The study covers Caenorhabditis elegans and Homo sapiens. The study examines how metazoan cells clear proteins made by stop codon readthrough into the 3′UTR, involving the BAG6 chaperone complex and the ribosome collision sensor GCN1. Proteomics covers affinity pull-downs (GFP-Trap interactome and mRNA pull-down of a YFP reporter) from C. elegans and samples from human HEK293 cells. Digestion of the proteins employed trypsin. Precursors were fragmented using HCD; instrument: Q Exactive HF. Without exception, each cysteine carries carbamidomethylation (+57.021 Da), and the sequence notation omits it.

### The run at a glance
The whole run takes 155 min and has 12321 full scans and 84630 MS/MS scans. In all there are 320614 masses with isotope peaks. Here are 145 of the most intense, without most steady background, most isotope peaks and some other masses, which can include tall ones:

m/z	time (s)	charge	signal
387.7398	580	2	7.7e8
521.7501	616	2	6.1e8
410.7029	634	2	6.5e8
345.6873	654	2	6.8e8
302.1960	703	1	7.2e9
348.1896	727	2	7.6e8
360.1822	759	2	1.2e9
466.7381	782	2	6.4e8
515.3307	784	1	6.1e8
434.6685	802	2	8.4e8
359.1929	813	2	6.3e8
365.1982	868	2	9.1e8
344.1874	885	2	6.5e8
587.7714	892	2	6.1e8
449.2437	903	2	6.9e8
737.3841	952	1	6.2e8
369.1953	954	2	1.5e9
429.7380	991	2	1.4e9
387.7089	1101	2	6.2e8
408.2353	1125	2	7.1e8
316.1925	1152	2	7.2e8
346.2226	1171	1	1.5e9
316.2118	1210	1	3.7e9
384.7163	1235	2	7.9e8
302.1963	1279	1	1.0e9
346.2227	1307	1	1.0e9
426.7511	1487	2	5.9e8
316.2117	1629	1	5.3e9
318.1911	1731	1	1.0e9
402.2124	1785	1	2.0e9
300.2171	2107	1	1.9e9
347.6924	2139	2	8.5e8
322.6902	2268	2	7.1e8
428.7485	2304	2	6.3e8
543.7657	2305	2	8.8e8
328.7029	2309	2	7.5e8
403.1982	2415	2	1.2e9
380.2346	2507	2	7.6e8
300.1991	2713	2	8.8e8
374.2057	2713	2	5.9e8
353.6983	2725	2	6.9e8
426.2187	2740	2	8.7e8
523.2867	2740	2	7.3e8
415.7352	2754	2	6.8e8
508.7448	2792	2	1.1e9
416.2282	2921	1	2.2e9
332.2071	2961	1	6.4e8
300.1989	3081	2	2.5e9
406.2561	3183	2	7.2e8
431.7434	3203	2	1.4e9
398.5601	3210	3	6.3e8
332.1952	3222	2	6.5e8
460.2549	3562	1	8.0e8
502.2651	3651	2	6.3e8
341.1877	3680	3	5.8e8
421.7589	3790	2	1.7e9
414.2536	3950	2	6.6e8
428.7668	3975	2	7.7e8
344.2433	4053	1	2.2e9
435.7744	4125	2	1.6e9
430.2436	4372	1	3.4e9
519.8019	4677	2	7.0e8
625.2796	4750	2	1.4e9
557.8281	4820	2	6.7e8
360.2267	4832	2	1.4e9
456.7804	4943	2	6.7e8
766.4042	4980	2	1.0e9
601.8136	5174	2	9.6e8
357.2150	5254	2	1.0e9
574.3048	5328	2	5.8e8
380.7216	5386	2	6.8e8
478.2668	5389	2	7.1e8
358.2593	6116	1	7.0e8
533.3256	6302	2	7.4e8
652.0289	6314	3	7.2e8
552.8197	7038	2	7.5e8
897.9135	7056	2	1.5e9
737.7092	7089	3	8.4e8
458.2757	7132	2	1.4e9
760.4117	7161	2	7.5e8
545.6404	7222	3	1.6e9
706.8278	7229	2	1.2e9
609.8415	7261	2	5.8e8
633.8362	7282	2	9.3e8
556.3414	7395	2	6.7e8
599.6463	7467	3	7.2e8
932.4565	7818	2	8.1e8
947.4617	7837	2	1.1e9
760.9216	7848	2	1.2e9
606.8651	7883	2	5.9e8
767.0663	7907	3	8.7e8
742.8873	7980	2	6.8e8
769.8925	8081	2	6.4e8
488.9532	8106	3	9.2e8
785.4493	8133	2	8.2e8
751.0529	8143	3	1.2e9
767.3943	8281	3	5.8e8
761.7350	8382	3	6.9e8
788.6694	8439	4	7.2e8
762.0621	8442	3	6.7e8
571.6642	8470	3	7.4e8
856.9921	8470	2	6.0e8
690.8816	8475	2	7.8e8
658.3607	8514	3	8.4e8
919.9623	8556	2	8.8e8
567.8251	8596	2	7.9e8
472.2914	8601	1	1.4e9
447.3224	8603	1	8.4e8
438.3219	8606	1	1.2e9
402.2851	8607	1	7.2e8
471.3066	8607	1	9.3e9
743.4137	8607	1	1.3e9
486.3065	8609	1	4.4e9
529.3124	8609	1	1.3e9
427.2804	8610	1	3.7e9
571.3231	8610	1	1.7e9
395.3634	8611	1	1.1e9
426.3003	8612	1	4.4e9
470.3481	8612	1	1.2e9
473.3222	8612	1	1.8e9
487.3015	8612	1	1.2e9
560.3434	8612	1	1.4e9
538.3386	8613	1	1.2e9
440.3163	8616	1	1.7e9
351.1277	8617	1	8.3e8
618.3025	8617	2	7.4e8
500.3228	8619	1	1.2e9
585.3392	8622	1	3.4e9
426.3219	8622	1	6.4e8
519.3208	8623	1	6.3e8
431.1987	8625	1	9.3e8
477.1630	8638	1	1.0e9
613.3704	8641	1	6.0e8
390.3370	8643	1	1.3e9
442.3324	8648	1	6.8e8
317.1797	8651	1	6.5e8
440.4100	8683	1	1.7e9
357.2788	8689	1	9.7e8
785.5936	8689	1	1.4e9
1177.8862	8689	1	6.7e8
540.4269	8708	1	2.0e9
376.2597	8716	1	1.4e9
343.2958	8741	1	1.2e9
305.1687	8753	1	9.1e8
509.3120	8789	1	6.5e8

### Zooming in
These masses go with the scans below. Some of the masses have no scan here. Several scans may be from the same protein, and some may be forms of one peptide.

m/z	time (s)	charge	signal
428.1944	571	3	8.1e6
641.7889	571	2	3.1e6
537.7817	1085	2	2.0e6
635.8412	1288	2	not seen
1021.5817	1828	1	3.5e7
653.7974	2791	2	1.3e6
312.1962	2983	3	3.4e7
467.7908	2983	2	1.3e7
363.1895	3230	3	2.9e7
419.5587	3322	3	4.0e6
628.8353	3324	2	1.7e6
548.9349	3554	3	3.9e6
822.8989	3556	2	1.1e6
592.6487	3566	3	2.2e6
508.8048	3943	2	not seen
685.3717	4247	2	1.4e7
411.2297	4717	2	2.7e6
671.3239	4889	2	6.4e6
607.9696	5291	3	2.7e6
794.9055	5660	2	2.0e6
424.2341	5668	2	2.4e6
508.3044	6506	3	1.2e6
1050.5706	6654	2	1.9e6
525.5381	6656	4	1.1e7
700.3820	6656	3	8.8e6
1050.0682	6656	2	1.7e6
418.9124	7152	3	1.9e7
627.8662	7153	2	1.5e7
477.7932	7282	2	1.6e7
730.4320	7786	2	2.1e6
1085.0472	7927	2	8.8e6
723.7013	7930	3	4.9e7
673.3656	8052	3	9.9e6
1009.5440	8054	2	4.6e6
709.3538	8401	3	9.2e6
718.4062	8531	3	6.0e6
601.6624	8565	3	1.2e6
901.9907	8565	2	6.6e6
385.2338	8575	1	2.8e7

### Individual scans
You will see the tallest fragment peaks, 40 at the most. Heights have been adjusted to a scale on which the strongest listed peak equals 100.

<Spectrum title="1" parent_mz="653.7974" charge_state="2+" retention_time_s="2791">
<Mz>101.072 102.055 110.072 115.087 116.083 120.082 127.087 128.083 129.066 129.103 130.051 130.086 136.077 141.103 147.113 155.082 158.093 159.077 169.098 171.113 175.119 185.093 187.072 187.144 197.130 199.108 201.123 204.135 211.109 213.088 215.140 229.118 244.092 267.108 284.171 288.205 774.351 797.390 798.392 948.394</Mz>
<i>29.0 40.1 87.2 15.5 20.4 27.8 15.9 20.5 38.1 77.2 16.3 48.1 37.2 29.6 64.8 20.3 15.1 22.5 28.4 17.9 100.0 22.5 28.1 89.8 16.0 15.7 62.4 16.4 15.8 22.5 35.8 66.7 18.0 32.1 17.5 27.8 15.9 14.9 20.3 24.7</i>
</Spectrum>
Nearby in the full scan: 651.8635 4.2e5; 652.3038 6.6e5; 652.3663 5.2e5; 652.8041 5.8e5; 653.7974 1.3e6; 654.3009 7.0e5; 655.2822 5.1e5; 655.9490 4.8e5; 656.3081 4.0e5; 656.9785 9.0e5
Assigned peaks: nothing assigned
Putative peptide: not identified

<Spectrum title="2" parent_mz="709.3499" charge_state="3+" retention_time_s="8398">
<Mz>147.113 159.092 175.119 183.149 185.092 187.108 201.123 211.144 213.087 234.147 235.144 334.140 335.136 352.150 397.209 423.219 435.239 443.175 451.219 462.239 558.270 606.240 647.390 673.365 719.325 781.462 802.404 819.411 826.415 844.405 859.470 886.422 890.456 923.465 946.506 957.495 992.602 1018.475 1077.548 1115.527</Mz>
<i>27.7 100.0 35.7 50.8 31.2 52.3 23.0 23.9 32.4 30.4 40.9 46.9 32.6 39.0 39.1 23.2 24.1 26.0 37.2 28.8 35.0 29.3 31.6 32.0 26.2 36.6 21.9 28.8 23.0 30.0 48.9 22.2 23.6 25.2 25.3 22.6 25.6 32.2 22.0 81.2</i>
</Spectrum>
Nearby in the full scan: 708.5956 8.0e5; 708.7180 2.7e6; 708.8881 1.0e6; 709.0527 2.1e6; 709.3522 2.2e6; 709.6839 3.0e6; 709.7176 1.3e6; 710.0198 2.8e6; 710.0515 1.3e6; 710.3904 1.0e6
Assigned peaks: 147.113 [y1] | 234.147 [y2] | 397.209 [y3] | 673.365 [y5] | 802.404 [y6] | 1018.475 [y8] | 1115.527 [y9] | 558.270 [y9(2+)] | 352.150 [b3] | 451.219 [b4] | 334.140 [b3-H2O] | 335.136 [internal GYN] | 443.175 [internal PSEE] | 606.240 [internal PSEEY] | 719.325 [internal PSEEYL]
Putative peptide: TSYVIGYNLPSEEYLYSK 0.99
Protein: Dolichyl-diphosphooligosaccharide--protein glycosyltransferase subunit 1 (ribo-1, Q9GZH4)

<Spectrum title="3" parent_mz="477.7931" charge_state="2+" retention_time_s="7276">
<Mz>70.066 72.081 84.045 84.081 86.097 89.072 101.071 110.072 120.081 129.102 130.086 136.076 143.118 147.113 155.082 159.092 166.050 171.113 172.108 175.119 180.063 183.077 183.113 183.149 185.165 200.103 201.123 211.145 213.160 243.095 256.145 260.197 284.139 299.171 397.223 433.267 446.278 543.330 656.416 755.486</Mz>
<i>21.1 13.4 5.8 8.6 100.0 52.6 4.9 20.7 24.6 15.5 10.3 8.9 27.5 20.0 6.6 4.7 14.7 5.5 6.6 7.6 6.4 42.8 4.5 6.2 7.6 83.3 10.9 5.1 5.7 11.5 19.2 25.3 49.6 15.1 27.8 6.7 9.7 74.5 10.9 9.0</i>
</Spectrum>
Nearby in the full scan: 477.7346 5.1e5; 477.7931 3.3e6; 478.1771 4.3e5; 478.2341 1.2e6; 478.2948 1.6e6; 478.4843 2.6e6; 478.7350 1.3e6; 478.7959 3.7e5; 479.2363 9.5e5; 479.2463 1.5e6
Assigned peaks: 147.113 [y1] | 260.197 [y2] | 446.278 [y3] | 543.330 [y4] | 656.416 [y5] | 755.486 [y6] | 200.103 [b2] | 299.171 [b3] | 129.102 [y1-H2O] | 130.086 [y1-NH3] | 183.077 [b2-NH3] | 172.108 [a2] | 183.149 [internal IP-CO] | 185.165 [internal VI-CO] | 211.145 [internal IP] | 213.160 [internal VI] | 256.145 [internal PW-CO] | 284.139 [internal PW] | 397.223 [internal IPW] | 70.066 [imm P] | 72.081 [imm V] | 84.045 [imm Q-NH3] | 84.081 [imm K-NH3] | 86.097 [imm L/I] | 101.071 [imm Q] | 159.092 [imm W]
Putative peptide: AQVIPWLK 0.99
Protein: TOG domain-containing protein (gcn-1, B3CJ34)

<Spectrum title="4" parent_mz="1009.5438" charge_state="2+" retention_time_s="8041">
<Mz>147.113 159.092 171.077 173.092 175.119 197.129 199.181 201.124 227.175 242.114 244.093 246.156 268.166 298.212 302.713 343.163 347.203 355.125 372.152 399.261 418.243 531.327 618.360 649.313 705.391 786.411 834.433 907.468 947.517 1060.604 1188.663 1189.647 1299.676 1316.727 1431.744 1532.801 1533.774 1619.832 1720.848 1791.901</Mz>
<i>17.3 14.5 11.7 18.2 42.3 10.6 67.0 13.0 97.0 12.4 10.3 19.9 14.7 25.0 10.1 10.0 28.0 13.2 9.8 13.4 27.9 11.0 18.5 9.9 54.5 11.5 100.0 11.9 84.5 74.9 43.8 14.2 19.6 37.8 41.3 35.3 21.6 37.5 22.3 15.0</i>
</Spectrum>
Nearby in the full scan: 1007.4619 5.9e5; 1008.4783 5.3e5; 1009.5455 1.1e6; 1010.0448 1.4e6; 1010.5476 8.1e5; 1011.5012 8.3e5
Assigned peaks: 175.119 [y1] | 246.156 [y2] | 347.203 [y3] | 418.243 [y4] | 531.327 [y5] | 618.360 [y6] | 705.391 [y7] | 834.433 [y8] | 947.517 [y9] | 1060.604 [y10] | 1188.663 [y11] | 1316.727 [y12] | 1431.744 [y13] | 1532.801 [y14] | 1619.832 [y15] | 1791.901 [y17] | 227.175 [b2] | 298.212 [b3] | 399.261 [b4] | 1299.676 [y12-NH3] | 199.181 [a2] | 173.092 [internal AT] | 201.124 [internal SL] | 244.093 [internal DQ] | 372.152 [internal DQQ]
Putative peptide: LLATSTDQQLIESSLATAR 0.99
Protein: TOG domain-containing protein (gcn-1, B3CJ34)

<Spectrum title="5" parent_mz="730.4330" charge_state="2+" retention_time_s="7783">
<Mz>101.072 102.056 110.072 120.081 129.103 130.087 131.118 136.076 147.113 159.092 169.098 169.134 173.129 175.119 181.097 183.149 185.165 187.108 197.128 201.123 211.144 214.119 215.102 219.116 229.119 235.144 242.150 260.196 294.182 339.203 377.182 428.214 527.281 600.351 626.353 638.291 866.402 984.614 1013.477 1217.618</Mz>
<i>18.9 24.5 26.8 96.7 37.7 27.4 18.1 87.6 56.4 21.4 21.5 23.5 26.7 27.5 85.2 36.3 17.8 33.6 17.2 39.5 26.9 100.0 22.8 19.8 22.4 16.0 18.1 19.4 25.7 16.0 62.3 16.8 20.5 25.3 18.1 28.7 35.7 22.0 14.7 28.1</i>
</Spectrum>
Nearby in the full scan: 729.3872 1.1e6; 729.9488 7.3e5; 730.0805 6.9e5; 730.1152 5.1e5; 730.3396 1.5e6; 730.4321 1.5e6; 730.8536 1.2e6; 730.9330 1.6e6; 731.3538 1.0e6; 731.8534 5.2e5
Assigned peaks: 147.113 [y1] | 260.196 [y2] | 984.614 [y9] | 214.119 [b2] | 377.182 [b3] | 129.103 [y1-H2O] | 130.087 [y1-NH3] | 428.214 [internal VQEA] | 101.072 [imm Q] | 102.056 [imm E] | 136.076 [imm Y]
Putative peptide: VNYVVQEAVVVIK 0.90
Protein: AP complex subunit beta (apb-1, Q9N4F3)

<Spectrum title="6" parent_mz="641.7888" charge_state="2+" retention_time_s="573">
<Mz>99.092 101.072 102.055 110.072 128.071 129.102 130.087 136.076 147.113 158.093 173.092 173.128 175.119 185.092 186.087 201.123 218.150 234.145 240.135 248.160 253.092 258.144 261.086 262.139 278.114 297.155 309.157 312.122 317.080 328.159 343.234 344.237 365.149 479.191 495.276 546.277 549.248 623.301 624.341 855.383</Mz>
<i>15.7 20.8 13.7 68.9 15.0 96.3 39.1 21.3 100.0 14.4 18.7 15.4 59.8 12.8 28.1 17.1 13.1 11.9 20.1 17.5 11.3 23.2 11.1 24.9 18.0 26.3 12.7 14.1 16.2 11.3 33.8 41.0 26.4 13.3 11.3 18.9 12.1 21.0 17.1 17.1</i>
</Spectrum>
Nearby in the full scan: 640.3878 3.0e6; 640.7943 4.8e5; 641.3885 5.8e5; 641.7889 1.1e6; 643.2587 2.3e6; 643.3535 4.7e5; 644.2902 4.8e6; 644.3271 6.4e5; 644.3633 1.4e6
Assigned peaks: 175.119 [y1] | 546.277 [y4] | 855.383 [y7] | 549.248 [y9(2+)] | 186.087 [b2] | 158.093 [a2] | 101.072 [imm Q] | 110.072 [imm H]
Putative peptide: GQNQGHDHSFR 0.90
Protein: Ataxin-2 homolog (atx-2, G5ED29)

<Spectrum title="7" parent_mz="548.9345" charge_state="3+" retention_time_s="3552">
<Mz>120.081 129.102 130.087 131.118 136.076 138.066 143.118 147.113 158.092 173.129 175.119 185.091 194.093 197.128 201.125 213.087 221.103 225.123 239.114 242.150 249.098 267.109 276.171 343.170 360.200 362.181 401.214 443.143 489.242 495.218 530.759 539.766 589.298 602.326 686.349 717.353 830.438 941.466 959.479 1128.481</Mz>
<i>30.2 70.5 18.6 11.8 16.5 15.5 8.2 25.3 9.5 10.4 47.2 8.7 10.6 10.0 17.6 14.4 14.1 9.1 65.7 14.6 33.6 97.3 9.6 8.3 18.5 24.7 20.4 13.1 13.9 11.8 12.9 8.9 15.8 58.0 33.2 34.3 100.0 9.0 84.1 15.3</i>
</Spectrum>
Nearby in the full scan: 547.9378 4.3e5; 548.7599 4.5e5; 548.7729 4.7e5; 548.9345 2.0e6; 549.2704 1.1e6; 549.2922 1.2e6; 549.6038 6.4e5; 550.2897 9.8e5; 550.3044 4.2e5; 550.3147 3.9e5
Assigned peaks: 175.119 [y1] | 401.214 [y3] | 589.298 [y5] | 686.349 [y6] | 1128.481 [y10] | 242.150 [b2] | 158.092 [y1-NH3] | 225.123 [b2-NH3] | 120.081 [imm F]
Putative peptide: IQFKPDDDPSTPER 0.90
Protein: K Homology domain-containing protein (fubl-1, Q17936)

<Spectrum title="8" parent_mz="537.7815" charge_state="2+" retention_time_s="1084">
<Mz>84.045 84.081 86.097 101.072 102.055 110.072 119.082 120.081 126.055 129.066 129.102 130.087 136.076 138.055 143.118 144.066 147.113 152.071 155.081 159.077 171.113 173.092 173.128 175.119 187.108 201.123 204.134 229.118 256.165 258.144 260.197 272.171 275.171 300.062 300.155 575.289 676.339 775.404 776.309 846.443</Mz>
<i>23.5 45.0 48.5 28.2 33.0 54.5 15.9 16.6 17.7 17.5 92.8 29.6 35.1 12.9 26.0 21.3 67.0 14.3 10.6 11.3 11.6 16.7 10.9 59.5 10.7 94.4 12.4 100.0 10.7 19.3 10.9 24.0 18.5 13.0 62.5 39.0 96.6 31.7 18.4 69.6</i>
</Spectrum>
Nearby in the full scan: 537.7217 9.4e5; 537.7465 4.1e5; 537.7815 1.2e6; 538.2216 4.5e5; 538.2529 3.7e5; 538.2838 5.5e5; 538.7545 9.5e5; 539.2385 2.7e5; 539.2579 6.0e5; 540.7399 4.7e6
Assigned peaks: 175.119 [y1] | 575.289 [y5] | 676.339 [y6] | 775.404 [y7] | 846.443 [y8] | 229.118 [b2] | 300.155 [b3] | 201.123 [a2] | 143.118 [internal AV-CO] | 159.077 [internal TG] | 171.113 [internal AV] | 258.144 [internal VTG] | 84.045 [imm E-H2O] | 101.072 [imm Q] | 102.055 [imm E]
Putative peptide: VEAVTGQQSR 0.99
Protein: Nematode cuticle collagen N-terminal domain-containing protein (col-42, Q8I4C0)

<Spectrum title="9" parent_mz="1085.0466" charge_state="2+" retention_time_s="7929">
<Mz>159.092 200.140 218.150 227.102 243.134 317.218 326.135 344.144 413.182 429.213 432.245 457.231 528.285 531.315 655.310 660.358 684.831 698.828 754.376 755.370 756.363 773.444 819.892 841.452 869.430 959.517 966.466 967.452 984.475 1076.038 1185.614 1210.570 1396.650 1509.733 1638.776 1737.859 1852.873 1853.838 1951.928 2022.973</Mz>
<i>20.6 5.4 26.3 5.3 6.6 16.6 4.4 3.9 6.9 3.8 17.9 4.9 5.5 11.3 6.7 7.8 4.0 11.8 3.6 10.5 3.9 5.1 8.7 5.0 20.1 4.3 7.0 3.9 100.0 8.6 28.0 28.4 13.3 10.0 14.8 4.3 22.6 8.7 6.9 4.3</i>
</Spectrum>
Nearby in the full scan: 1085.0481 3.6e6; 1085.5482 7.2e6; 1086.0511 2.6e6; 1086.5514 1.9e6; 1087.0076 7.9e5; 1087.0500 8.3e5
Assigned peaks: 218.150 [y2] | 317.218 [y3] | 432.245 [y4] | 531.315 [y5] | 660.358 [y6] | 773.444 [y7] | 959.517 [y8] | 1185.614 [y10] | 756.363 [b6] | 984.475 [b8] | 1210.570 [b10] | 1396.650 [b11] | 698.828 [b11(2+)] | 1509.733 [b12] | 755.370 [b12(2+)] | 1638.776 [b13] | 819.892 [b13(2+)] | 1737.859 [b14] | 869.430 [b14(2+)] | 1852.873 [b15] | 1951.928 [b16] | 2022.973 [b17] | 200.140 [y2-H2O] | 966.466 [b8-H2O] | 967.452 [b8-NH3] | 1076.038 [prec-H2O(2+)] | 227.102 [internal PE] | 243.134 [internal LE] | 326.135 [internal EVD-H2O] | 344.144 [internal EVD] | 413.182 [internal PEW] | 429.213 [internal EWL] | 457.231 [internal LEVD] | 528.285 [internal WLEV] | 655.310 [internal PEWLE] | 754.376 [internal PEWLEV] | 159.092 [imm W]
Putative peptide: ERLENNIDPEWLEVDVAK 0.98
Protein: K Homology domain-containing protein (CELE_E02D9.1, Q8MXD9)

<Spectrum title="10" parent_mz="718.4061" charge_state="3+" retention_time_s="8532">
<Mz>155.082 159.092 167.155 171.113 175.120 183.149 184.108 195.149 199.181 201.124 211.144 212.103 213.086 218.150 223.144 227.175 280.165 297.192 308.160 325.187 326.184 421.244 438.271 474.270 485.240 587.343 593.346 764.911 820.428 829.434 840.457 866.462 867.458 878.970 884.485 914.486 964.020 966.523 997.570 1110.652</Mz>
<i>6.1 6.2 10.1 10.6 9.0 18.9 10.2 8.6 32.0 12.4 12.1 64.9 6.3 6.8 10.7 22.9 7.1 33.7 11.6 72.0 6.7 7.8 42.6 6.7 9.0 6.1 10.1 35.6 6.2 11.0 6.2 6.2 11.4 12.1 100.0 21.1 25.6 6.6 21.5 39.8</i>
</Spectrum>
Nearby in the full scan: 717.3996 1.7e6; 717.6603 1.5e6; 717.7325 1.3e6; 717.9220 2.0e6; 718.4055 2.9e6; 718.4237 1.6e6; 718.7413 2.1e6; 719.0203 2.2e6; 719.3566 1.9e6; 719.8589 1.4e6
Assigned peaks: 175.120 [y1] | 593.346 [y5] | 587.343 [y10(2+)] | 764.911 [y13(2+)] | 829.434 [y14(2+)] | 878.970 [y15(2+)] | 914.486 [y16(2+)] | 964.020 [y17(2+)] | 227.175 [b2] | 820.428 [y14-H2O(2+)] | 199.181 [a2]
Putative peptide: LIVAVEPEEVPRLDALFSR 0.90
Protein: L-2-hydroxyglutarate dehydrogenase, mitochondrial (Y45G12B.3, Q9N4Z0)

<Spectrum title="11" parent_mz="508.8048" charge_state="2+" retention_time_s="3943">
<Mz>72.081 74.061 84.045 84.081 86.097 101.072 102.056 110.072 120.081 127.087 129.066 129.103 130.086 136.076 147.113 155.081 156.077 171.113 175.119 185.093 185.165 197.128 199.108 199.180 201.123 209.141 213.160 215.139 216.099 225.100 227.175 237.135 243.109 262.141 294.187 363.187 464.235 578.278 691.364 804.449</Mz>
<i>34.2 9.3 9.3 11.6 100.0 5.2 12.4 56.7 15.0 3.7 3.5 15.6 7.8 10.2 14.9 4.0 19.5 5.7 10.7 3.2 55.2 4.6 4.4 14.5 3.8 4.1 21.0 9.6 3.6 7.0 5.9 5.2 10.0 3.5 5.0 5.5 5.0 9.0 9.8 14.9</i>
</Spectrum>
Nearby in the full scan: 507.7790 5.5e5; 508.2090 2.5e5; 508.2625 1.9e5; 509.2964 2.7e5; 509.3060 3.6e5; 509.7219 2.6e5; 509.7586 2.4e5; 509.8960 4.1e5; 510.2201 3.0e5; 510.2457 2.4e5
Assigned peaks: 147.113 [y1] | 262.141 [y2] | 363.187 [y3] | 464.235 [y4] | 578.278 [y5] | 691.364 [y6] | 804.449 [y7] | 213.160 [b2] | 129.103 [y1-H2O] | 130.086 [y1-NH3] | 185.165 [a2] | 199.180 [internal II-CO] | 216.099 [internal NT] | 227.175 [internal II] | 72.081 [imm V] | 74.061 [imm T] | 84.081 [imm K-NH3] | 86.097 [imm L/I]
Putative peptide: VIIINTTDK 0.99
Protein: Ataxin-2 homolog (atx-2, G5ED29)

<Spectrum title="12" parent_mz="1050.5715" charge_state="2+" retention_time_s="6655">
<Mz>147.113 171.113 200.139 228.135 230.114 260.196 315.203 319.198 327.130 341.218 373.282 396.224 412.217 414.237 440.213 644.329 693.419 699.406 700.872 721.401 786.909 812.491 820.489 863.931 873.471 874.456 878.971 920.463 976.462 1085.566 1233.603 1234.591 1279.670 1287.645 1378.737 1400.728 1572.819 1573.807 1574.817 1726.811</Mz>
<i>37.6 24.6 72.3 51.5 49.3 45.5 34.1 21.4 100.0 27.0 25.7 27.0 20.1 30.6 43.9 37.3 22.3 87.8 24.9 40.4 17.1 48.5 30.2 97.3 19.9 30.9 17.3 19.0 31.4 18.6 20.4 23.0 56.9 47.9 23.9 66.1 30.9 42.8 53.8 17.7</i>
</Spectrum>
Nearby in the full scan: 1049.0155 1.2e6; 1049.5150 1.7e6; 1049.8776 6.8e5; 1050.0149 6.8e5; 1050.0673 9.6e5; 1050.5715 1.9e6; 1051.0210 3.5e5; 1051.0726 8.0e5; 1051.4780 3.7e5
Assigned peaks: 147.113 [y1] | 260.196 [y2] | 373.282 [y3] | 699.406 [y6] | 812.491 [y7] | 1279.670 [y12] | 1378.737 [y13] | 1572.819 [y15] | 786.909 [y15(2+)] | 878.971 [y17(2+)] | 230.114 [b3] | 414.237 [b5] | 721.401 [b8] | 1287.645 [b14] | 644.329 [b14(2+)] | 1400.728 [b15] | 700.872 [b15(2+)] | 863.931 [b18(2+)] | 920.463 [b19(2+)] | 396.224 [b5-H2O] | 171.113 [internal GI] | 327.130 [internal PND] | 440.213 [internal DLPN]
Putative peptide: TAGIALGHVGHSADLPNDILK at M+1 0.99
Protein: TOG domain-containing protein (gcn-1, B3CJ34)

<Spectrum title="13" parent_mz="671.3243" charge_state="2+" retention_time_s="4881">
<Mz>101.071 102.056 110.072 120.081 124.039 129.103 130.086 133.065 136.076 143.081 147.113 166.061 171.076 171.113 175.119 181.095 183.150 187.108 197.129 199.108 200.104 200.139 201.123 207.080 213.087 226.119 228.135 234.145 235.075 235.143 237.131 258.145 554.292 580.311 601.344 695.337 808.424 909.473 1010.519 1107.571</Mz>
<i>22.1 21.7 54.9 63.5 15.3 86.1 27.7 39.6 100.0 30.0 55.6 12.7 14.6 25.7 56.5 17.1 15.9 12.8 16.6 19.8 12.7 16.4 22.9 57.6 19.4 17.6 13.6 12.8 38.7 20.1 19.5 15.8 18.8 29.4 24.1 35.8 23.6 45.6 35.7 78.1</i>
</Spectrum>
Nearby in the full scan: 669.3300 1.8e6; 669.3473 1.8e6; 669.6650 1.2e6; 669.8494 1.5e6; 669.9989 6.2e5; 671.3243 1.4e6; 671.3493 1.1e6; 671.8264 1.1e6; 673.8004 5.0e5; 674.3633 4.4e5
Assigned peaks: 175.119 [y1] | 580.311 [y4] | 695.337 [y5] | 808.424 [y6] | 909.473 [y7] | 1010.519 [y8] | 1107.571 [y9] | 554.292 [y9(2+)] | 235.075 [b2] | 171.076 [b2-CH4SO] | 207.080 [a2] | 171.113 [internal PT-CO] | 199.108 [internal PT] | 102.056 [imm E] | 136.076 [imm Y]
Putative peptide: M(+15.99)SPTTIDEIYR 0.99
Protein: TOG domain-containing protein (gcn-1, B3CJ34)

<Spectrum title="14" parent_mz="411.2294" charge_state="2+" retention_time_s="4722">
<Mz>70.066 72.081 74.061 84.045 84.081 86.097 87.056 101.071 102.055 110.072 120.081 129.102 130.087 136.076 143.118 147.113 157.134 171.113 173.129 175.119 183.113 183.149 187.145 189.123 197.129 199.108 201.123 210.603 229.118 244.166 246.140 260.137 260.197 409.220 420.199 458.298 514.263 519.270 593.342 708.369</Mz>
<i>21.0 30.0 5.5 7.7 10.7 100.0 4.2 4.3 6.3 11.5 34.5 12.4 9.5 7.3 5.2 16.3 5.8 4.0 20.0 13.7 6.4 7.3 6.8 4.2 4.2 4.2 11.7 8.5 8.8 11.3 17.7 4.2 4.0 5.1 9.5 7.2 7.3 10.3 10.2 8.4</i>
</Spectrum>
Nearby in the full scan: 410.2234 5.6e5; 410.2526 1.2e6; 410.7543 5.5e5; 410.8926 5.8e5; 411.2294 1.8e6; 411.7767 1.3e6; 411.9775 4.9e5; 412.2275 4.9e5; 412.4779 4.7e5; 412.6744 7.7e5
Assigned peaks: 175.119 [y1] | 409.220 [y3] | 593.342 [y5] | 708.369 [y6] | 229.118 [b2] | 201.123 [a2] | 86.097 [imm L/I] | 120.081 [imm F]
Putative peptide: LDALFSR 0.95
Protein: L-2-hydroxyglutarate dehydrogenase, mitochondrial (Y45G12B.3, Q9N4Z0)

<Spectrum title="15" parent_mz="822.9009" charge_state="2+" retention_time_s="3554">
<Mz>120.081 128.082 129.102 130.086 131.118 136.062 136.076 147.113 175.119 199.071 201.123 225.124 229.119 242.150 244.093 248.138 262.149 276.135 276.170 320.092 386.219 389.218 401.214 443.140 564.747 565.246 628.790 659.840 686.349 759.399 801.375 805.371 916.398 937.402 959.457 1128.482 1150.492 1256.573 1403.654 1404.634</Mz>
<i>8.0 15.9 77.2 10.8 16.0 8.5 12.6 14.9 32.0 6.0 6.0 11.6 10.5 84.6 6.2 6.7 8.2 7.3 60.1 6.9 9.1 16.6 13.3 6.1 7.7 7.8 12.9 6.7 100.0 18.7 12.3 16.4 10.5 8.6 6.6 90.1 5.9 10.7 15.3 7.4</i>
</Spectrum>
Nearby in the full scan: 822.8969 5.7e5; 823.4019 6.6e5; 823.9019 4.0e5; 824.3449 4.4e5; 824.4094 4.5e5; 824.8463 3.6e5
The same neutral mass as scan 7, in a different charge state and at about the same time. Shared peaks include that scan's b2, y1, y3, y6 and y10.
Assigned peaks: 175.119 [y1] | 401.214 [y3] | 686.349 [y6] | 801.375 [y7] | 916.398 [y8] | 1128.482 [y10] | 564.747 [y10(2+)] | 1256.573 [y11] | 628.790 [y11(2+)] | 1403.654 [y12] | 242.150 [b2] | 389.218 [b3] | 959.457 [b8] | 225.124 [b2-NH3] | 248.138 [internal QF-CO] | 276.135 [internal QF] | 276.170 [internal FK] | 443.140 [internal PDDD] | 120.081 [imm F] | 565.246 [y10(2+) M+1]
Putative peptide: IQFKPDDDPSTPER 0.99
Protein: K Homology domain-containing protein (fubl-1, Q17936)

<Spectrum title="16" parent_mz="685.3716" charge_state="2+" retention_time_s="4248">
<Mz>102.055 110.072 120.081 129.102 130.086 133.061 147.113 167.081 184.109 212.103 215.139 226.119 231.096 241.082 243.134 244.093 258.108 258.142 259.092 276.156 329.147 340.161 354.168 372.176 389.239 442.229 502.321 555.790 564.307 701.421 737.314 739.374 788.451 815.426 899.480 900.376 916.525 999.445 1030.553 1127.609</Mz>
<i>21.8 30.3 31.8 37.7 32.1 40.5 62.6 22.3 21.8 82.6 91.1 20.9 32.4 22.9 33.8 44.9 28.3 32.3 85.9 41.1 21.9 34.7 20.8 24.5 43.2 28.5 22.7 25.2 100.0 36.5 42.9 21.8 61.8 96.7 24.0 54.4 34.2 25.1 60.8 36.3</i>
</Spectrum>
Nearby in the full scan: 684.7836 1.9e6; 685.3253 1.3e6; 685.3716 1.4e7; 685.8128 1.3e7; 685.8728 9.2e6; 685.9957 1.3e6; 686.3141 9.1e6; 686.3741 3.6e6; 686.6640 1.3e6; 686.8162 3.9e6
Assigned peaks: 147.113 [y1] | 276.156 [y2] | 389.239 [y3] | 502.321 [y4] | 701.421 [y6] | 788.451 [y7] | 1030.553 [y9] | 1127.609 [y10] | 564.307 [y10(2+)] | 243.134 [b2] | 129.102 [y1-H2O] | 130.086 [y1-NH3] | 258.142 [y2-H2O] | 899.480 [y8-NH3] | 555.790 [y10-NH3(2+)] | 215.139 [a2] | 184.109 [internal PN-CO] | 212.103 [internal PN] | 340.161 [internal PNQ] | 102.055 [imm E]
Putative peptide: LEPNQSAQILEK 0.99
Protein: Up-regulated in Daf-2 domain-containing protein (pud-2.1, G5EBF3)
Probably mixed in: EEIVYSMENEK, charge 2, m/z 685.81; its peaks: 259.092 [b2] | 372.176 [b3] | 737.314 [y6] | 900.376 [y7] | 999.445 [y8]

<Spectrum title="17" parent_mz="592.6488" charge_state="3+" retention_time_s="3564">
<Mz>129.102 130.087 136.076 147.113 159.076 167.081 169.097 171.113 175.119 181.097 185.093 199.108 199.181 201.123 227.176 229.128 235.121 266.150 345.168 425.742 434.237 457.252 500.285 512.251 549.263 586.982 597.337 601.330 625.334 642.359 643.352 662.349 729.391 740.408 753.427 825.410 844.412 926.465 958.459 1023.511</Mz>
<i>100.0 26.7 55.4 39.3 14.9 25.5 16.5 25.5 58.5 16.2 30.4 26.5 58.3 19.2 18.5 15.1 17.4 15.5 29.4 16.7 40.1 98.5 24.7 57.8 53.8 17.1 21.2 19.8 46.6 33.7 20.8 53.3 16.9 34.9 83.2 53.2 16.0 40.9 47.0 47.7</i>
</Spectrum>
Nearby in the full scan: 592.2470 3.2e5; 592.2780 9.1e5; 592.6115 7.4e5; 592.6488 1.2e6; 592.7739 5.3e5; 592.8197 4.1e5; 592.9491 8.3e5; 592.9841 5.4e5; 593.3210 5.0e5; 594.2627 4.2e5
Assigned peaks: 175.119 [y1] | 434.237 [y4] | 549.263 [y5] | 662.349 [y6] | 825.410 [y7] | 926.465 [y8] | 1023.511 [y9] | 512.251 [b4] | 625.334 [b5] | 753.427 [b6] | 425.742 [b7(2+)] | 597.337 [a5] | 159.076 [internal TG] | 171.113 [internal PT-CO] | 181.097 [internal PT-H2O] | 199.108 [internal PT] | 136.076 [imm Y]
Putative peptide: RPEELKPTYLDTTGR 0.99
Protein: Dolichyl-diphosphooligosaccharide--protein glycosyltransferase subunit 1 (ribo-1, Q9GZH4)

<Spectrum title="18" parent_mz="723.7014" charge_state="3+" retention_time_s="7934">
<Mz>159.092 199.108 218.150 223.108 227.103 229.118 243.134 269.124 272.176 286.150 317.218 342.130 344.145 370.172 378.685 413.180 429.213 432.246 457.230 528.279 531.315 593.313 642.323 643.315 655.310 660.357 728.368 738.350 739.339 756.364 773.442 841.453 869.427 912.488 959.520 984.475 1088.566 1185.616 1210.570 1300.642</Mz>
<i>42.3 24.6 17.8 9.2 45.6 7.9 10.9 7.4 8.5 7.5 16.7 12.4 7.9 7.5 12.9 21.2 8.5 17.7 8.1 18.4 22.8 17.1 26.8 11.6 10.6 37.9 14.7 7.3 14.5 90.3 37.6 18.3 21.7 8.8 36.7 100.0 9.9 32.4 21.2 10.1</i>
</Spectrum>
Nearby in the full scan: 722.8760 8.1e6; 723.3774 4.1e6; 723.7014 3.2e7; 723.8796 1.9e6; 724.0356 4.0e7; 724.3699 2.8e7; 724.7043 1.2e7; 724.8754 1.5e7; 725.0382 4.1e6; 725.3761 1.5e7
Same neutral mass as scan 9, at another charge and at about the same time. Shared peaks include that scan's y2, y3, y4, y5, y6, y7, y8 and y10.
Assigned peaks: 218.150 [y2] | 317.218 [y3] | 432.246 [y4] | 531.315 [y5] | 660.357 [y6] | 773.442 [y7] | 959.520 [y8] | 1088.566 [y9] | 1185.616 [y10] | 593.313 [y10(2+)] | 1300.642 [y11] | 286.150 [b2] | 528.279 [b4] | 642.323 [b5] | 756.364 [b6] | 378.685 [b6(2+)] | 984.475 [b8] | 1210.570 [b10] | 869.427 [b14(2+)] | 269.124 [b2-NH3] | 738.350 [b6-H2O] | 739.339 [b6-NH3] | 370.172 [b6-NH3(2+)] | 728.368 [a6] | 199.108 [internal PE-CO] | 227.103 [internal PE] | 229.118 [internal ID] | 243.134 [internal LE] | 342.130 [internal DPE] | 344.145 [internal EVD] | 413.180 [internal PEW] | 429.213 [internal EWL] | 457.230 [internal LEVD] | 655.310 [internal PEWLE] | 159.092 [imm W]
Putative peptide: ERLENNIDPEWLEVDVAK 0.99
Protein: K Homology domain-containing protein (CELE_E02D9.1, Q8MXD9)

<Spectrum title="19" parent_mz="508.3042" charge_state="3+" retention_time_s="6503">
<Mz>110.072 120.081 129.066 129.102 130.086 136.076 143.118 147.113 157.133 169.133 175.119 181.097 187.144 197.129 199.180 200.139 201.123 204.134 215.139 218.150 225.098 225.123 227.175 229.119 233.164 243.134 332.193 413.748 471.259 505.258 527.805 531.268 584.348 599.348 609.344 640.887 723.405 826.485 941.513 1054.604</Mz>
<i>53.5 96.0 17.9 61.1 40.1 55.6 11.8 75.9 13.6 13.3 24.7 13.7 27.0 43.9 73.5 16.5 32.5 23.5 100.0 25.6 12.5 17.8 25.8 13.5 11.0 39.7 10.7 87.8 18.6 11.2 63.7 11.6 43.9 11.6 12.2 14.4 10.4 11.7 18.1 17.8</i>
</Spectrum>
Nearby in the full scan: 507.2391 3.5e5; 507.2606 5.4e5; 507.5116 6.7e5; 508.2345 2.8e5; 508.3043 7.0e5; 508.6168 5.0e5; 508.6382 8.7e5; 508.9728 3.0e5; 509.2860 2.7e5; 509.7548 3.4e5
Assigned peaks: 147.113 [y1] | 218.150 [y2] | 332.193 [y3] | 599.348 [y6] | 826.485 [y8] | 413.748 [y8(2+)] | 941.513 [y9] | 471.259 [y9(2+)] | 1054.604 [y10] | 527.805 [y10(2+)] | 584.348 [y11(2+)] | 640.887 [y12(2+)] | 243.134 [b2] | 129.102 [y1-H2O] | 130.086 [y1-NH3] | 200.139 [y2-H2O] | 201.123 [y2-NH3] | 225.123 [b2-H2O] | 215.139 [a2] | 199.180 [internal LL-CO] | 227.175 [internal LL] | 229.119 [internal LD]
Putative peptide: ELLILDARPAVNAK 0.99
Protein: Phosphatidylinositol-3,5-bisphosphate 3-phosphatase mtm-1 (mtm-1, Q9N589)

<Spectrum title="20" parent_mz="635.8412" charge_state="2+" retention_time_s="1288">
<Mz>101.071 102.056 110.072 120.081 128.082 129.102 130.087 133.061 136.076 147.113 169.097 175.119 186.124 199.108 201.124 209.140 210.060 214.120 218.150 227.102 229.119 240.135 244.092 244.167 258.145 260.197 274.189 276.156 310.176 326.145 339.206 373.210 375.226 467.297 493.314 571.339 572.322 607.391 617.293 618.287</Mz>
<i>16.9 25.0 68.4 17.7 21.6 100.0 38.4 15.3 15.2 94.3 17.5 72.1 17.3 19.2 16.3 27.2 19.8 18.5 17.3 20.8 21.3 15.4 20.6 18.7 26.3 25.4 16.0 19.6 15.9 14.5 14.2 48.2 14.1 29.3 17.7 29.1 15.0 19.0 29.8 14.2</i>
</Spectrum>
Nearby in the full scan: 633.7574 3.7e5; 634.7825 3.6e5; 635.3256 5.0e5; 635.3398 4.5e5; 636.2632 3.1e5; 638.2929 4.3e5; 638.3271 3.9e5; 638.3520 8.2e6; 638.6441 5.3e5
Assigned peaks: 147.113 [y1] | 276.156 [y2] | 373.210 [y3] | 326.145 [b3] | 129.102 [y1-H2O] | 130.087 [y1-NH3] | 258.145 [y2-H2O] | 102.056 [imm E] | 110.072 [imm H]
Putative peptide: TSHHALHLPEK at M+1 0.40
Protein: Insulin-degrading enzyme (CELE_F44E7.4, O16249), if the peptide is right

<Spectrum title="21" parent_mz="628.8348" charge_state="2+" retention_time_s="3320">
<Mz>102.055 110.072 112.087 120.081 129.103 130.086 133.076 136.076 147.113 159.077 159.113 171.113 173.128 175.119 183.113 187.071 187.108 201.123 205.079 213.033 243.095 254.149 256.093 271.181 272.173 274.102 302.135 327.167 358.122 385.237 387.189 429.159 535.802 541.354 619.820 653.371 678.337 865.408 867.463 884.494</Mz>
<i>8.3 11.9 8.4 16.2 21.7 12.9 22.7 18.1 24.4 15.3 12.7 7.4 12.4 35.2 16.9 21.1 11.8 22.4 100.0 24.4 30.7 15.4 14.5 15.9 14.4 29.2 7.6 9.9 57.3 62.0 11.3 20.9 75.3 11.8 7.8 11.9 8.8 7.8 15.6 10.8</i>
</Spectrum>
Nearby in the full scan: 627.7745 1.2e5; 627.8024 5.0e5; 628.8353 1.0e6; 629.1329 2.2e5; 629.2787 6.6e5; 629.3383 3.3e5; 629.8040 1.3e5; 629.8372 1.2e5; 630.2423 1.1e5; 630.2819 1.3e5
Assigned peaks: 175.119 [y1] | 272.173 [y2] | 541.354 [y4] | 385.237 [y6(2+)] | 884.494 [y7] | 535.802 [y9(2+)] | 187.071 [b2] | 274.102 [b3] | 653.371 [y5-NH3] | 867.463 [y7-NH3] | 256.093 [b3-H2O] | 159.077 [a2] | 302.135 [internal DSV] | 102.055 [imm E] | 112.087 [imm R-NH3]
Putative peptide: ADSVDVEIRPR 0.99
Protein: Dolichyl-diphosphooligosaccharide--protein glycosyltransferase subunit 1 (ribo-1, Q9GZH4)

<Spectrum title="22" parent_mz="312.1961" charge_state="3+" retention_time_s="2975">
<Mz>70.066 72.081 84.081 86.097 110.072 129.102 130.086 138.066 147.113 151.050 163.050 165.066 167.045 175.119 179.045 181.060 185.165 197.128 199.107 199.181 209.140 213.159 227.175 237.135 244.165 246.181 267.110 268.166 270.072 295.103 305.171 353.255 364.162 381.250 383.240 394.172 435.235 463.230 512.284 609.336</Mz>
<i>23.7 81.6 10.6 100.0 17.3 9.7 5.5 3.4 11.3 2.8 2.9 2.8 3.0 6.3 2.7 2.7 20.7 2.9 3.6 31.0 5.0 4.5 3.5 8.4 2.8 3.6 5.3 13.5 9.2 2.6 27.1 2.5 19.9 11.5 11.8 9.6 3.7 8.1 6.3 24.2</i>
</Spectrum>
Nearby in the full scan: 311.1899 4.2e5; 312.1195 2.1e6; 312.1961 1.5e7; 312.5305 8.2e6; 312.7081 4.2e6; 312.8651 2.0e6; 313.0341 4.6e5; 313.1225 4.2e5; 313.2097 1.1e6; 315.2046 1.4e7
Assigned peaks: 147.113 [y1] | 246.181 [y2] | 383.240 [y3] | 512.284 [y4] | 609.336 [y5] | 305.171 [y5(2+)] | 213.159 [b2] | 129.102 [y1-H2O] | 130.086 [y1-NH3] | 185.165 [a2] | 199.181 [internal LL-CO] | 209.140 [internal HV-CO] | 227.175 [internal LL] | 237.135 [internal HV] | 267.110 [internal EH] | 364.162 [internal PEH] | 463.230 [internal PEHV] | 70.066 [imm P] | 72.081 [imm V] | 84.081 [imm K-NH3] | 86.097 [imm L/I] | 110.072 [imm H]
Putative peptide: VLLPEHVK 0.99
Protein: Dolichyl-diphosphooligosaccharide--protein glycosyltransferase subunit 1 (ribo-1, Q9GZH4)

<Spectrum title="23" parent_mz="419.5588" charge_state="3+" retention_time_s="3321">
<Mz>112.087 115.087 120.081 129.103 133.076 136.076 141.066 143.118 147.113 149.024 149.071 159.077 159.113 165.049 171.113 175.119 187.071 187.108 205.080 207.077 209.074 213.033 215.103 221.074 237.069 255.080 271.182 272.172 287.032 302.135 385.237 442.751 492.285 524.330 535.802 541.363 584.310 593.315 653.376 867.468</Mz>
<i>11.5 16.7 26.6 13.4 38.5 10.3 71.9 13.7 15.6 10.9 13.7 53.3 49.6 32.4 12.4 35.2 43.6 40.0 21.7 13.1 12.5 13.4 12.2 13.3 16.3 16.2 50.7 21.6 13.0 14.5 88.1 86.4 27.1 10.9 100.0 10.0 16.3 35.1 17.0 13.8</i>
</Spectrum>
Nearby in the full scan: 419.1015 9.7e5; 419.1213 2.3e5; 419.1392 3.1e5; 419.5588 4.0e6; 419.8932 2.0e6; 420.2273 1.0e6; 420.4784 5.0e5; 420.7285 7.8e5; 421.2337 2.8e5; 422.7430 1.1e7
The same neutral mass as scan 21, at another charge and at about the same time. Shared peaks include that scan's b2, y1, y2, y6(2+) and y9(2+).
Assigned peaks: 175.119 [y1] | 272.172 [y2] | 271.182 [y4(2+)] | 385.237 [y6(2+)] | 442.751 [y7(2+)] | 492.285 [y8(2+)] | 535.802 [y9(2+)] | 593.315 [y10(2+)] | 187.071 [b2] | 524.330 [y4-NH3] | 653.376 [y5-NH3] | 867.468 [y7-NH3] | 584.310 [y10-H2O(2+)] | 159.077 [a2] | 159.113 [internal SV-CO] | 187.108 [internal SV] | 215.103 [internal VD] | 302.135 [internal DSV] | 112.087 [imm R-NH3]
Putative peptide: ADSVDVEIRPR 0.99
Protein: Dolichyl-diphosphooligosaccharide--protein glycosyltransferase subunit 1 (ribo-1, Q9GZH4)

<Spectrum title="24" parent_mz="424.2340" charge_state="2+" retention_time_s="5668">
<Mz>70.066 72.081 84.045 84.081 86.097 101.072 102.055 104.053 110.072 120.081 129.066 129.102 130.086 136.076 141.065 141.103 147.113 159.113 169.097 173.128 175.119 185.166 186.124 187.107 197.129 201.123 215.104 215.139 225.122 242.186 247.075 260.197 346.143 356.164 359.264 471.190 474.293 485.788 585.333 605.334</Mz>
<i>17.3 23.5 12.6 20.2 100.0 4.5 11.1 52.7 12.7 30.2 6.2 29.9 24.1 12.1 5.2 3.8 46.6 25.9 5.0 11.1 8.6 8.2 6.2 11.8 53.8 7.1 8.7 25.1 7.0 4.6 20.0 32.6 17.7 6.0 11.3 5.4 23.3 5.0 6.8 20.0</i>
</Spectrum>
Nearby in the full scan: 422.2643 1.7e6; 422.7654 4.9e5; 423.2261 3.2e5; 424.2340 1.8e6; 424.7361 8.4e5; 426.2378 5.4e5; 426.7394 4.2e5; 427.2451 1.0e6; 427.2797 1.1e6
Assigned peaks: 147.113 [y1] | 260.197 [y2] | 359.264 [y3] | 474.293 [y4] | 605.334 [y5] | 129.102 [y1-H2O] | 130.086 [y1-NH3] | 242.186 [y2-H2O] | 225.122 [b2-H2O] | 356.164 [b3-H2O] | 471.190 [b4-H2O] | 102.055 [a1] | 215.139 [a2] | 187.107 [internal DV-CO] | 215.104 [internal DV] | 247.075 [internal MD] | 346.143 [internal MDV] | 72.081 [imm V] | 84.045 [imm E-H2O] | 84.081 [imm K-NH3] | 86.097 [imm L/I] | 104.053 [imm M]
Putative peptide: ELMDVLK 0.99
Protein: Insulin-degrading enzyme (CELE_F44E7.4, O16249)

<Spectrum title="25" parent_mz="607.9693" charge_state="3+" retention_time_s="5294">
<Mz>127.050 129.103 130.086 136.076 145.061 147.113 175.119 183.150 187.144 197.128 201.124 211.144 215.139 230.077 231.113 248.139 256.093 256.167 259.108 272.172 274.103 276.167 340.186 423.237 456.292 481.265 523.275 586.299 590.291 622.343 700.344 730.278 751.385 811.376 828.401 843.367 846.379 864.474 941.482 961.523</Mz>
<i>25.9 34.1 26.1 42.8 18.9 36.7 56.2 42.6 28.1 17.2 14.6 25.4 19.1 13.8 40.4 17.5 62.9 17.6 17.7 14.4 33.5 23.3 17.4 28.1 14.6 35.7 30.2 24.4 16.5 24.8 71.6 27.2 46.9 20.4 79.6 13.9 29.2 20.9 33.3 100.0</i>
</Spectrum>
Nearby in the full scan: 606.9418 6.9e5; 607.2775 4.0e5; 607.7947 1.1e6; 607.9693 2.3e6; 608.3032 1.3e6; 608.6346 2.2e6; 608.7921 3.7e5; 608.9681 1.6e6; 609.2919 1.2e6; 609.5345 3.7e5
Assigned peaks: 175.119 [y1] | 272.172 [y2] | 523.275 [y4] | 622.343 [y5] | 751.385 [y6] | 864.474 [y7] | 961.523 [y8] | 481.265 [y8(2+)] | 259.108 [b2-NH3] | 730.278 [b6-H2O] | 843.367 [b7-H2O] | 248.139 [a2] | 340.186 [internal PIE]
Putative peptide: QFQDDNIPIEVHNPR 0.99
Protein: Cleavage and polyadenylation specificity factor subunit 3 (cpsf-3, Q95PY8)
Probably mixed in: GSELQNYFTR, charge 2, m/z 607.80; its peaks: 145.061 [b2] | 274.103 [b3] | 276.167 [y2] | 423.237 [y3] | 586.299 [y4] | 700.344 [y5] | 828.401 [y6] | 941.482 [y7]

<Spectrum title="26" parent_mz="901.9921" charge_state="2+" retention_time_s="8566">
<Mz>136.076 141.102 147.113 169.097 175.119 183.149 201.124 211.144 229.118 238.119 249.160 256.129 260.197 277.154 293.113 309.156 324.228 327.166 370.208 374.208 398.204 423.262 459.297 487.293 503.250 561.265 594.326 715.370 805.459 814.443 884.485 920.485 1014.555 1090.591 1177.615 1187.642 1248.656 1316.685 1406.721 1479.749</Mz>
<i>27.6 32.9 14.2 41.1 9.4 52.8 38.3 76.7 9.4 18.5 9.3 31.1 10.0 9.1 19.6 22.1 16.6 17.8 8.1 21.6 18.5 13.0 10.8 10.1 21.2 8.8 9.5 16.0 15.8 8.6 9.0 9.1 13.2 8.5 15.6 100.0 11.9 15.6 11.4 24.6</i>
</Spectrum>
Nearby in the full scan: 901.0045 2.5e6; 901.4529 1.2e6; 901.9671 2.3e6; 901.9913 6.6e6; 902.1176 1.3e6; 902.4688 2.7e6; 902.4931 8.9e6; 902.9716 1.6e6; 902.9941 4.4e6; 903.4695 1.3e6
Assigned peaks: 175.119 [y1] | 805.459 [y7] | 920.485 [y8] | 1090.591 [y10] | 1187.642 [y11] | 594.326 [y11(2+)] | 1316.685 [y12] | 1479.749 [y13] | 211.144 [b2] | 324.228 [b3] | 487.293 [b4] | 183.149 [a2] | 459.297 [a4] | 249.160 [internal IY-CO] | 277.154 [internal IY] | 293.113 [internal YE] | 374.208 [internal PIY] | 503.250 [internal PIYE] | 136.076 [imm Y]
Putative peptide: LPIYEPGLDEIVFAAR 0.99
Protein: UDP-glucose 6-dehydrogenase (sqv-4, Q19905)
Probably mixed in: DIPASAAYLSVYEYLK, charge 2, m/z 901.97; its peaks: 147.113 [y1] | 229.118 [b2] | 260.197 [y2] | 423.262 [y3] | 715.370 [y5] | 1014.555 [y8] | 1177.615 [y9] | 1248.656 [y10] | 1406.721 [y12]

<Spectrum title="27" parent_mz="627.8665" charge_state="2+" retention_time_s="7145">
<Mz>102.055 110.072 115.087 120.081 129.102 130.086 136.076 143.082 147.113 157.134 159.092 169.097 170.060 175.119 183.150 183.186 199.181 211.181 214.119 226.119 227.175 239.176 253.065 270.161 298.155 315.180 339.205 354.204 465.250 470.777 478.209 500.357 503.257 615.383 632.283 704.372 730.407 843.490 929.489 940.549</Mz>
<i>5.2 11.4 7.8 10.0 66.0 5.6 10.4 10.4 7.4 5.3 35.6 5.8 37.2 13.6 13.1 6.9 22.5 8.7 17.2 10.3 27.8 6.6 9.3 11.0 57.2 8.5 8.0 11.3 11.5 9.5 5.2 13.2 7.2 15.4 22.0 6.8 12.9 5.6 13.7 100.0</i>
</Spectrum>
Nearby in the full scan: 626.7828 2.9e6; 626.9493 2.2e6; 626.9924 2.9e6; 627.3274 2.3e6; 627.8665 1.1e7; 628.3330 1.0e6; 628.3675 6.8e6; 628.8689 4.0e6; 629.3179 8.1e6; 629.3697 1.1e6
Assigned peaks: 147.113 [y1] | 478.209 [y4] | 704.372 [y6] | 929.489 [y8] | 465.250 [y8(2+)] | 227.175 [b2] | 129.102 [y1-H2O] | 130.086 [y1-NH3] | 199.181 [a2]
Putative peptide: LIVPQLINGCK 0.90
Protein: TOG domain-containing protein (gcn-1, B3CJ34)

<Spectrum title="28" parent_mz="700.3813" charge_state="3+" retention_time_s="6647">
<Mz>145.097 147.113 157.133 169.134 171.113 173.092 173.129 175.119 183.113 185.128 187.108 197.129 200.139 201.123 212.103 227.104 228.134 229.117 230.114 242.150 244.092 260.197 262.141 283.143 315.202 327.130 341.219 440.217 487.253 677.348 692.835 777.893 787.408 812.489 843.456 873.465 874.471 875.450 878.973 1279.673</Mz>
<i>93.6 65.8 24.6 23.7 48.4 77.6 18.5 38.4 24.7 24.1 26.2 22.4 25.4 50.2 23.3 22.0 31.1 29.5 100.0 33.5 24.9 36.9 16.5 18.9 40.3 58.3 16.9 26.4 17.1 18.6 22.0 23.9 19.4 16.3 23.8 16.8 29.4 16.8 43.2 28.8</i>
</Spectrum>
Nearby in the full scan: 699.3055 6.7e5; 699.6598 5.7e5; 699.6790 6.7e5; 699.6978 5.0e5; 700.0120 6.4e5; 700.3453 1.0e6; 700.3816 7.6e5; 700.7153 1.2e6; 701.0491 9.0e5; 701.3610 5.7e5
Assigned peaks: 147.113 [y1] | 260.197 [y2] | 812.489 [y7] | 1279.673 [y12] | 843.456 [y16(2+)] | 878.973 [y17(2+)] | 173.092 [b2] | 230.114 [b3] | 212.103 [b3-H2O] | 145.097 [a2] | 157.133 [internal IA-CO] | 171.113 [internal GI] | 185.128 [internal IA] | 201.123 [internal DL-CO] | 229.117 [internal DL] | 242.150 [internal AGI] | 327.130 [internal PND] | 440.217 [internal DLPN]
Putative peptide: TAGIALGHVGHSADLPNDILK 0.90
Protein: TOG domain-containing protein (gcn-1, B3CJ34)

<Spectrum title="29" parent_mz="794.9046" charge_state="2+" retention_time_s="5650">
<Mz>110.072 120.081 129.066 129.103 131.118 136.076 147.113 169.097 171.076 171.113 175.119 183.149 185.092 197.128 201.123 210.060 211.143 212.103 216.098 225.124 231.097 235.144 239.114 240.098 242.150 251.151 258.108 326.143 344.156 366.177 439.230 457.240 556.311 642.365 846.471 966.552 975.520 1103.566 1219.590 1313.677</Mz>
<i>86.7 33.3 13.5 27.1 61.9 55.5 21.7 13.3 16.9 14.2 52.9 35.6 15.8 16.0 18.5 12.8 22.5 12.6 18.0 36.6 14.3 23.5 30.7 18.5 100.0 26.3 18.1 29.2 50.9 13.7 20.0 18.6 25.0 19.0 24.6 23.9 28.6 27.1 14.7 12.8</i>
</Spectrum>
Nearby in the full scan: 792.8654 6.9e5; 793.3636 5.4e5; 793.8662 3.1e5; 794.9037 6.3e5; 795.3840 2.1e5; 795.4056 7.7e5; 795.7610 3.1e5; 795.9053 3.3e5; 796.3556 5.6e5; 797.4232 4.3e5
Assigned peaks: 344.156 [y3] | 556.311 [y5] | 1219.590 [y11] | 242.150 [b2] | 457.240 [b4] | 326.143 [y3-H2O] | 225.124 [b2-NH3] | 439.230 [b4-H2O] | 110.072 [imm H] | 120.081 [imm F]
Putative peptide: IQQSDSQFVVLHTS 0.90
Protein: Dolichyl-diphosphooligosaccharide--protein glycosyltransferase subunit 1 (ribo-1, Q9GZH4)

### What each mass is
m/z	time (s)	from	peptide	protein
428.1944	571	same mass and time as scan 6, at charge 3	GQNQGHDHSFR	atx-2
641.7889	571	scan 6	GQNQGHDHSFR	atx-2
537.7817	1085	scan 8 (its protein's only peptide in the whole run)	VEAVTGQQSR	col-42 (rests on one peptide)
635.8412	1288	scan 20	TSHHALHLPEK at M+1 (only a guess)	Insulin-degrading enzyme (O16249), if the peptide is right
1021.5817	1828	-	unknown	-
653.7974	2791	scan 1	unknown	-
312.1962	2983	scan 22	VLLPEHVK	ribo-1
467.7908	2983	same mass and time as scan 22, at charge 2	VLLPEHVK	ribo-1
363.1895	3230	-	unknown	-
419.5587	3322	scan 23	ADSVDVEIRPR	ribo-1
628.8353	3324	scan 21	ADSVDVEIRPR	ribo-1
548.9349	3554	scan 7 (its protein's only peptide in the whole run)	IQFKPDDDPSTPER	fubl-1 (rests on one peptide)
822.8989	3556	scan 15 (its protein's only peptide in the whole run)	IQFKPDDDPSTPER	fubl-1 (rests on one peptide)
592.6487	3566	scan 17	RPEELKPTYLDTTGR	ribo-1
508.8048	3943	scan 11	VIIINTTDK	atx-2
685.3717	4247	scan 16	LEPNQSAQILEK	pud-2.1
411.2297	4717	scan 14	LDALFSR	Y45G12B.3
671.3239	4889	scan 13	M(+15.99)SPTTIDEIYR	gcn-1
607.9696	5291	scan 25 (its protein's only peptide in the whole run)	QFQDDNIPIEVHNPR	cpsf-3 (rests on one peptide)
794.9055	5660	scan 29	IQQSDSQFVVLHTS	ribo-1
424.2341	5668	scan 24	ELMDVLK	Insulin-degrading enzyme (O16249)
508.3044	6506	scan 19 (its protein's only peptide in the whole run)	ELLILDARPAVNAK	mtm-1 (rests on one peptide)
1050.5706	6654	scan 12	TAGIALGHVGHSADLPNDILK at M+1	gcn-1
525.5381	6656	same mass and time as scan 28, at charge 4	TAGIALGHVGHSADLPNDILK	gcn-1
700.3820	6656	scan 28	TAGIALGHVGHSADLPNDILK	gcn-1
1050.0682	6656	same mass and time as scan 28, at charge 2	TAGIALGHVGHSADLPNDILK	gcn-1
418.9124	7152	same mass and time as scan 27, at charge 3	LIVPQLINGCK	gcn-1
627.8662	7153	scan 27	LIVPQLINGCK	gcn-1
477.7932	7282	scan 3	AQVIPWLK	gcn-1
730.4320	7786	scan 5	VNYVVQEAVVVIK	apb-1
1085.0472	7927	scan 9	ERLENNIDPEWLEVDVAK	K Homology domain-containing protein (Q8MXD9)
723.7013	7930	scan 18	ERLENNIDPEWLEVDVAK	K Homology domain-containing protein (Q8MXD9)
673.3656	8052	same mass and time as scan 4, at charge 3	LLATSTDQQLIESSLATAR	gcn-1
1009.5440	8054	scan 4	LLATSTDQQLIESSLATAR	gcn-1
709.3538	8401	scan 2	TSYVIGYNLPSEEYLYSK	ribo-1
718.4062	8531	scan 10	LIVAVEPEEVPRLDALFSR	Y45G12B.3
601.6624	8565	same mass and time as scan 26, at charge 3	LPIYEPGLDEIVFAAR	sqv-4
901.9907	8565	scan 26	LPIYEPGLDEIVFAAR	sqv-4
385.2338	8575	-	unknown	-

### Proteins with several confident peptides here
- Scans 2, 17, 21, 22, 23 and 29: 5 peptides of Dolichyl-diphosphooligosaccharide--protein glycosyltransferase subunit 1 (ribo-1, Q9GZH4). These scans cover residues 127-140, 292-302, 311-328, 355-362 and 375-389 of its 586 residues.
- Scans 3, 4, 12, 13, 27 and 28: 5 peptides of TOG domain-containing protein (gcn-1, B3CJ34). These scans cover residues 1667-1674, 2356-2374, 2384-2394 and 2533-2564 of its 2634 residues.
- Scans 6 and 11: 2 peptides of Ataxin-2 homolog (atx-2, G5ED29). These scans cover residues 25-33 and 331-341 of its 959 residues.
- Scans 10 and 14: 2 peptides of L-2-hydroxyglutarate dehydrogenase, mitochondrial (Y45G12B.3, Q9N4Z0). These scans cover residues 114-132 of its 433 residues.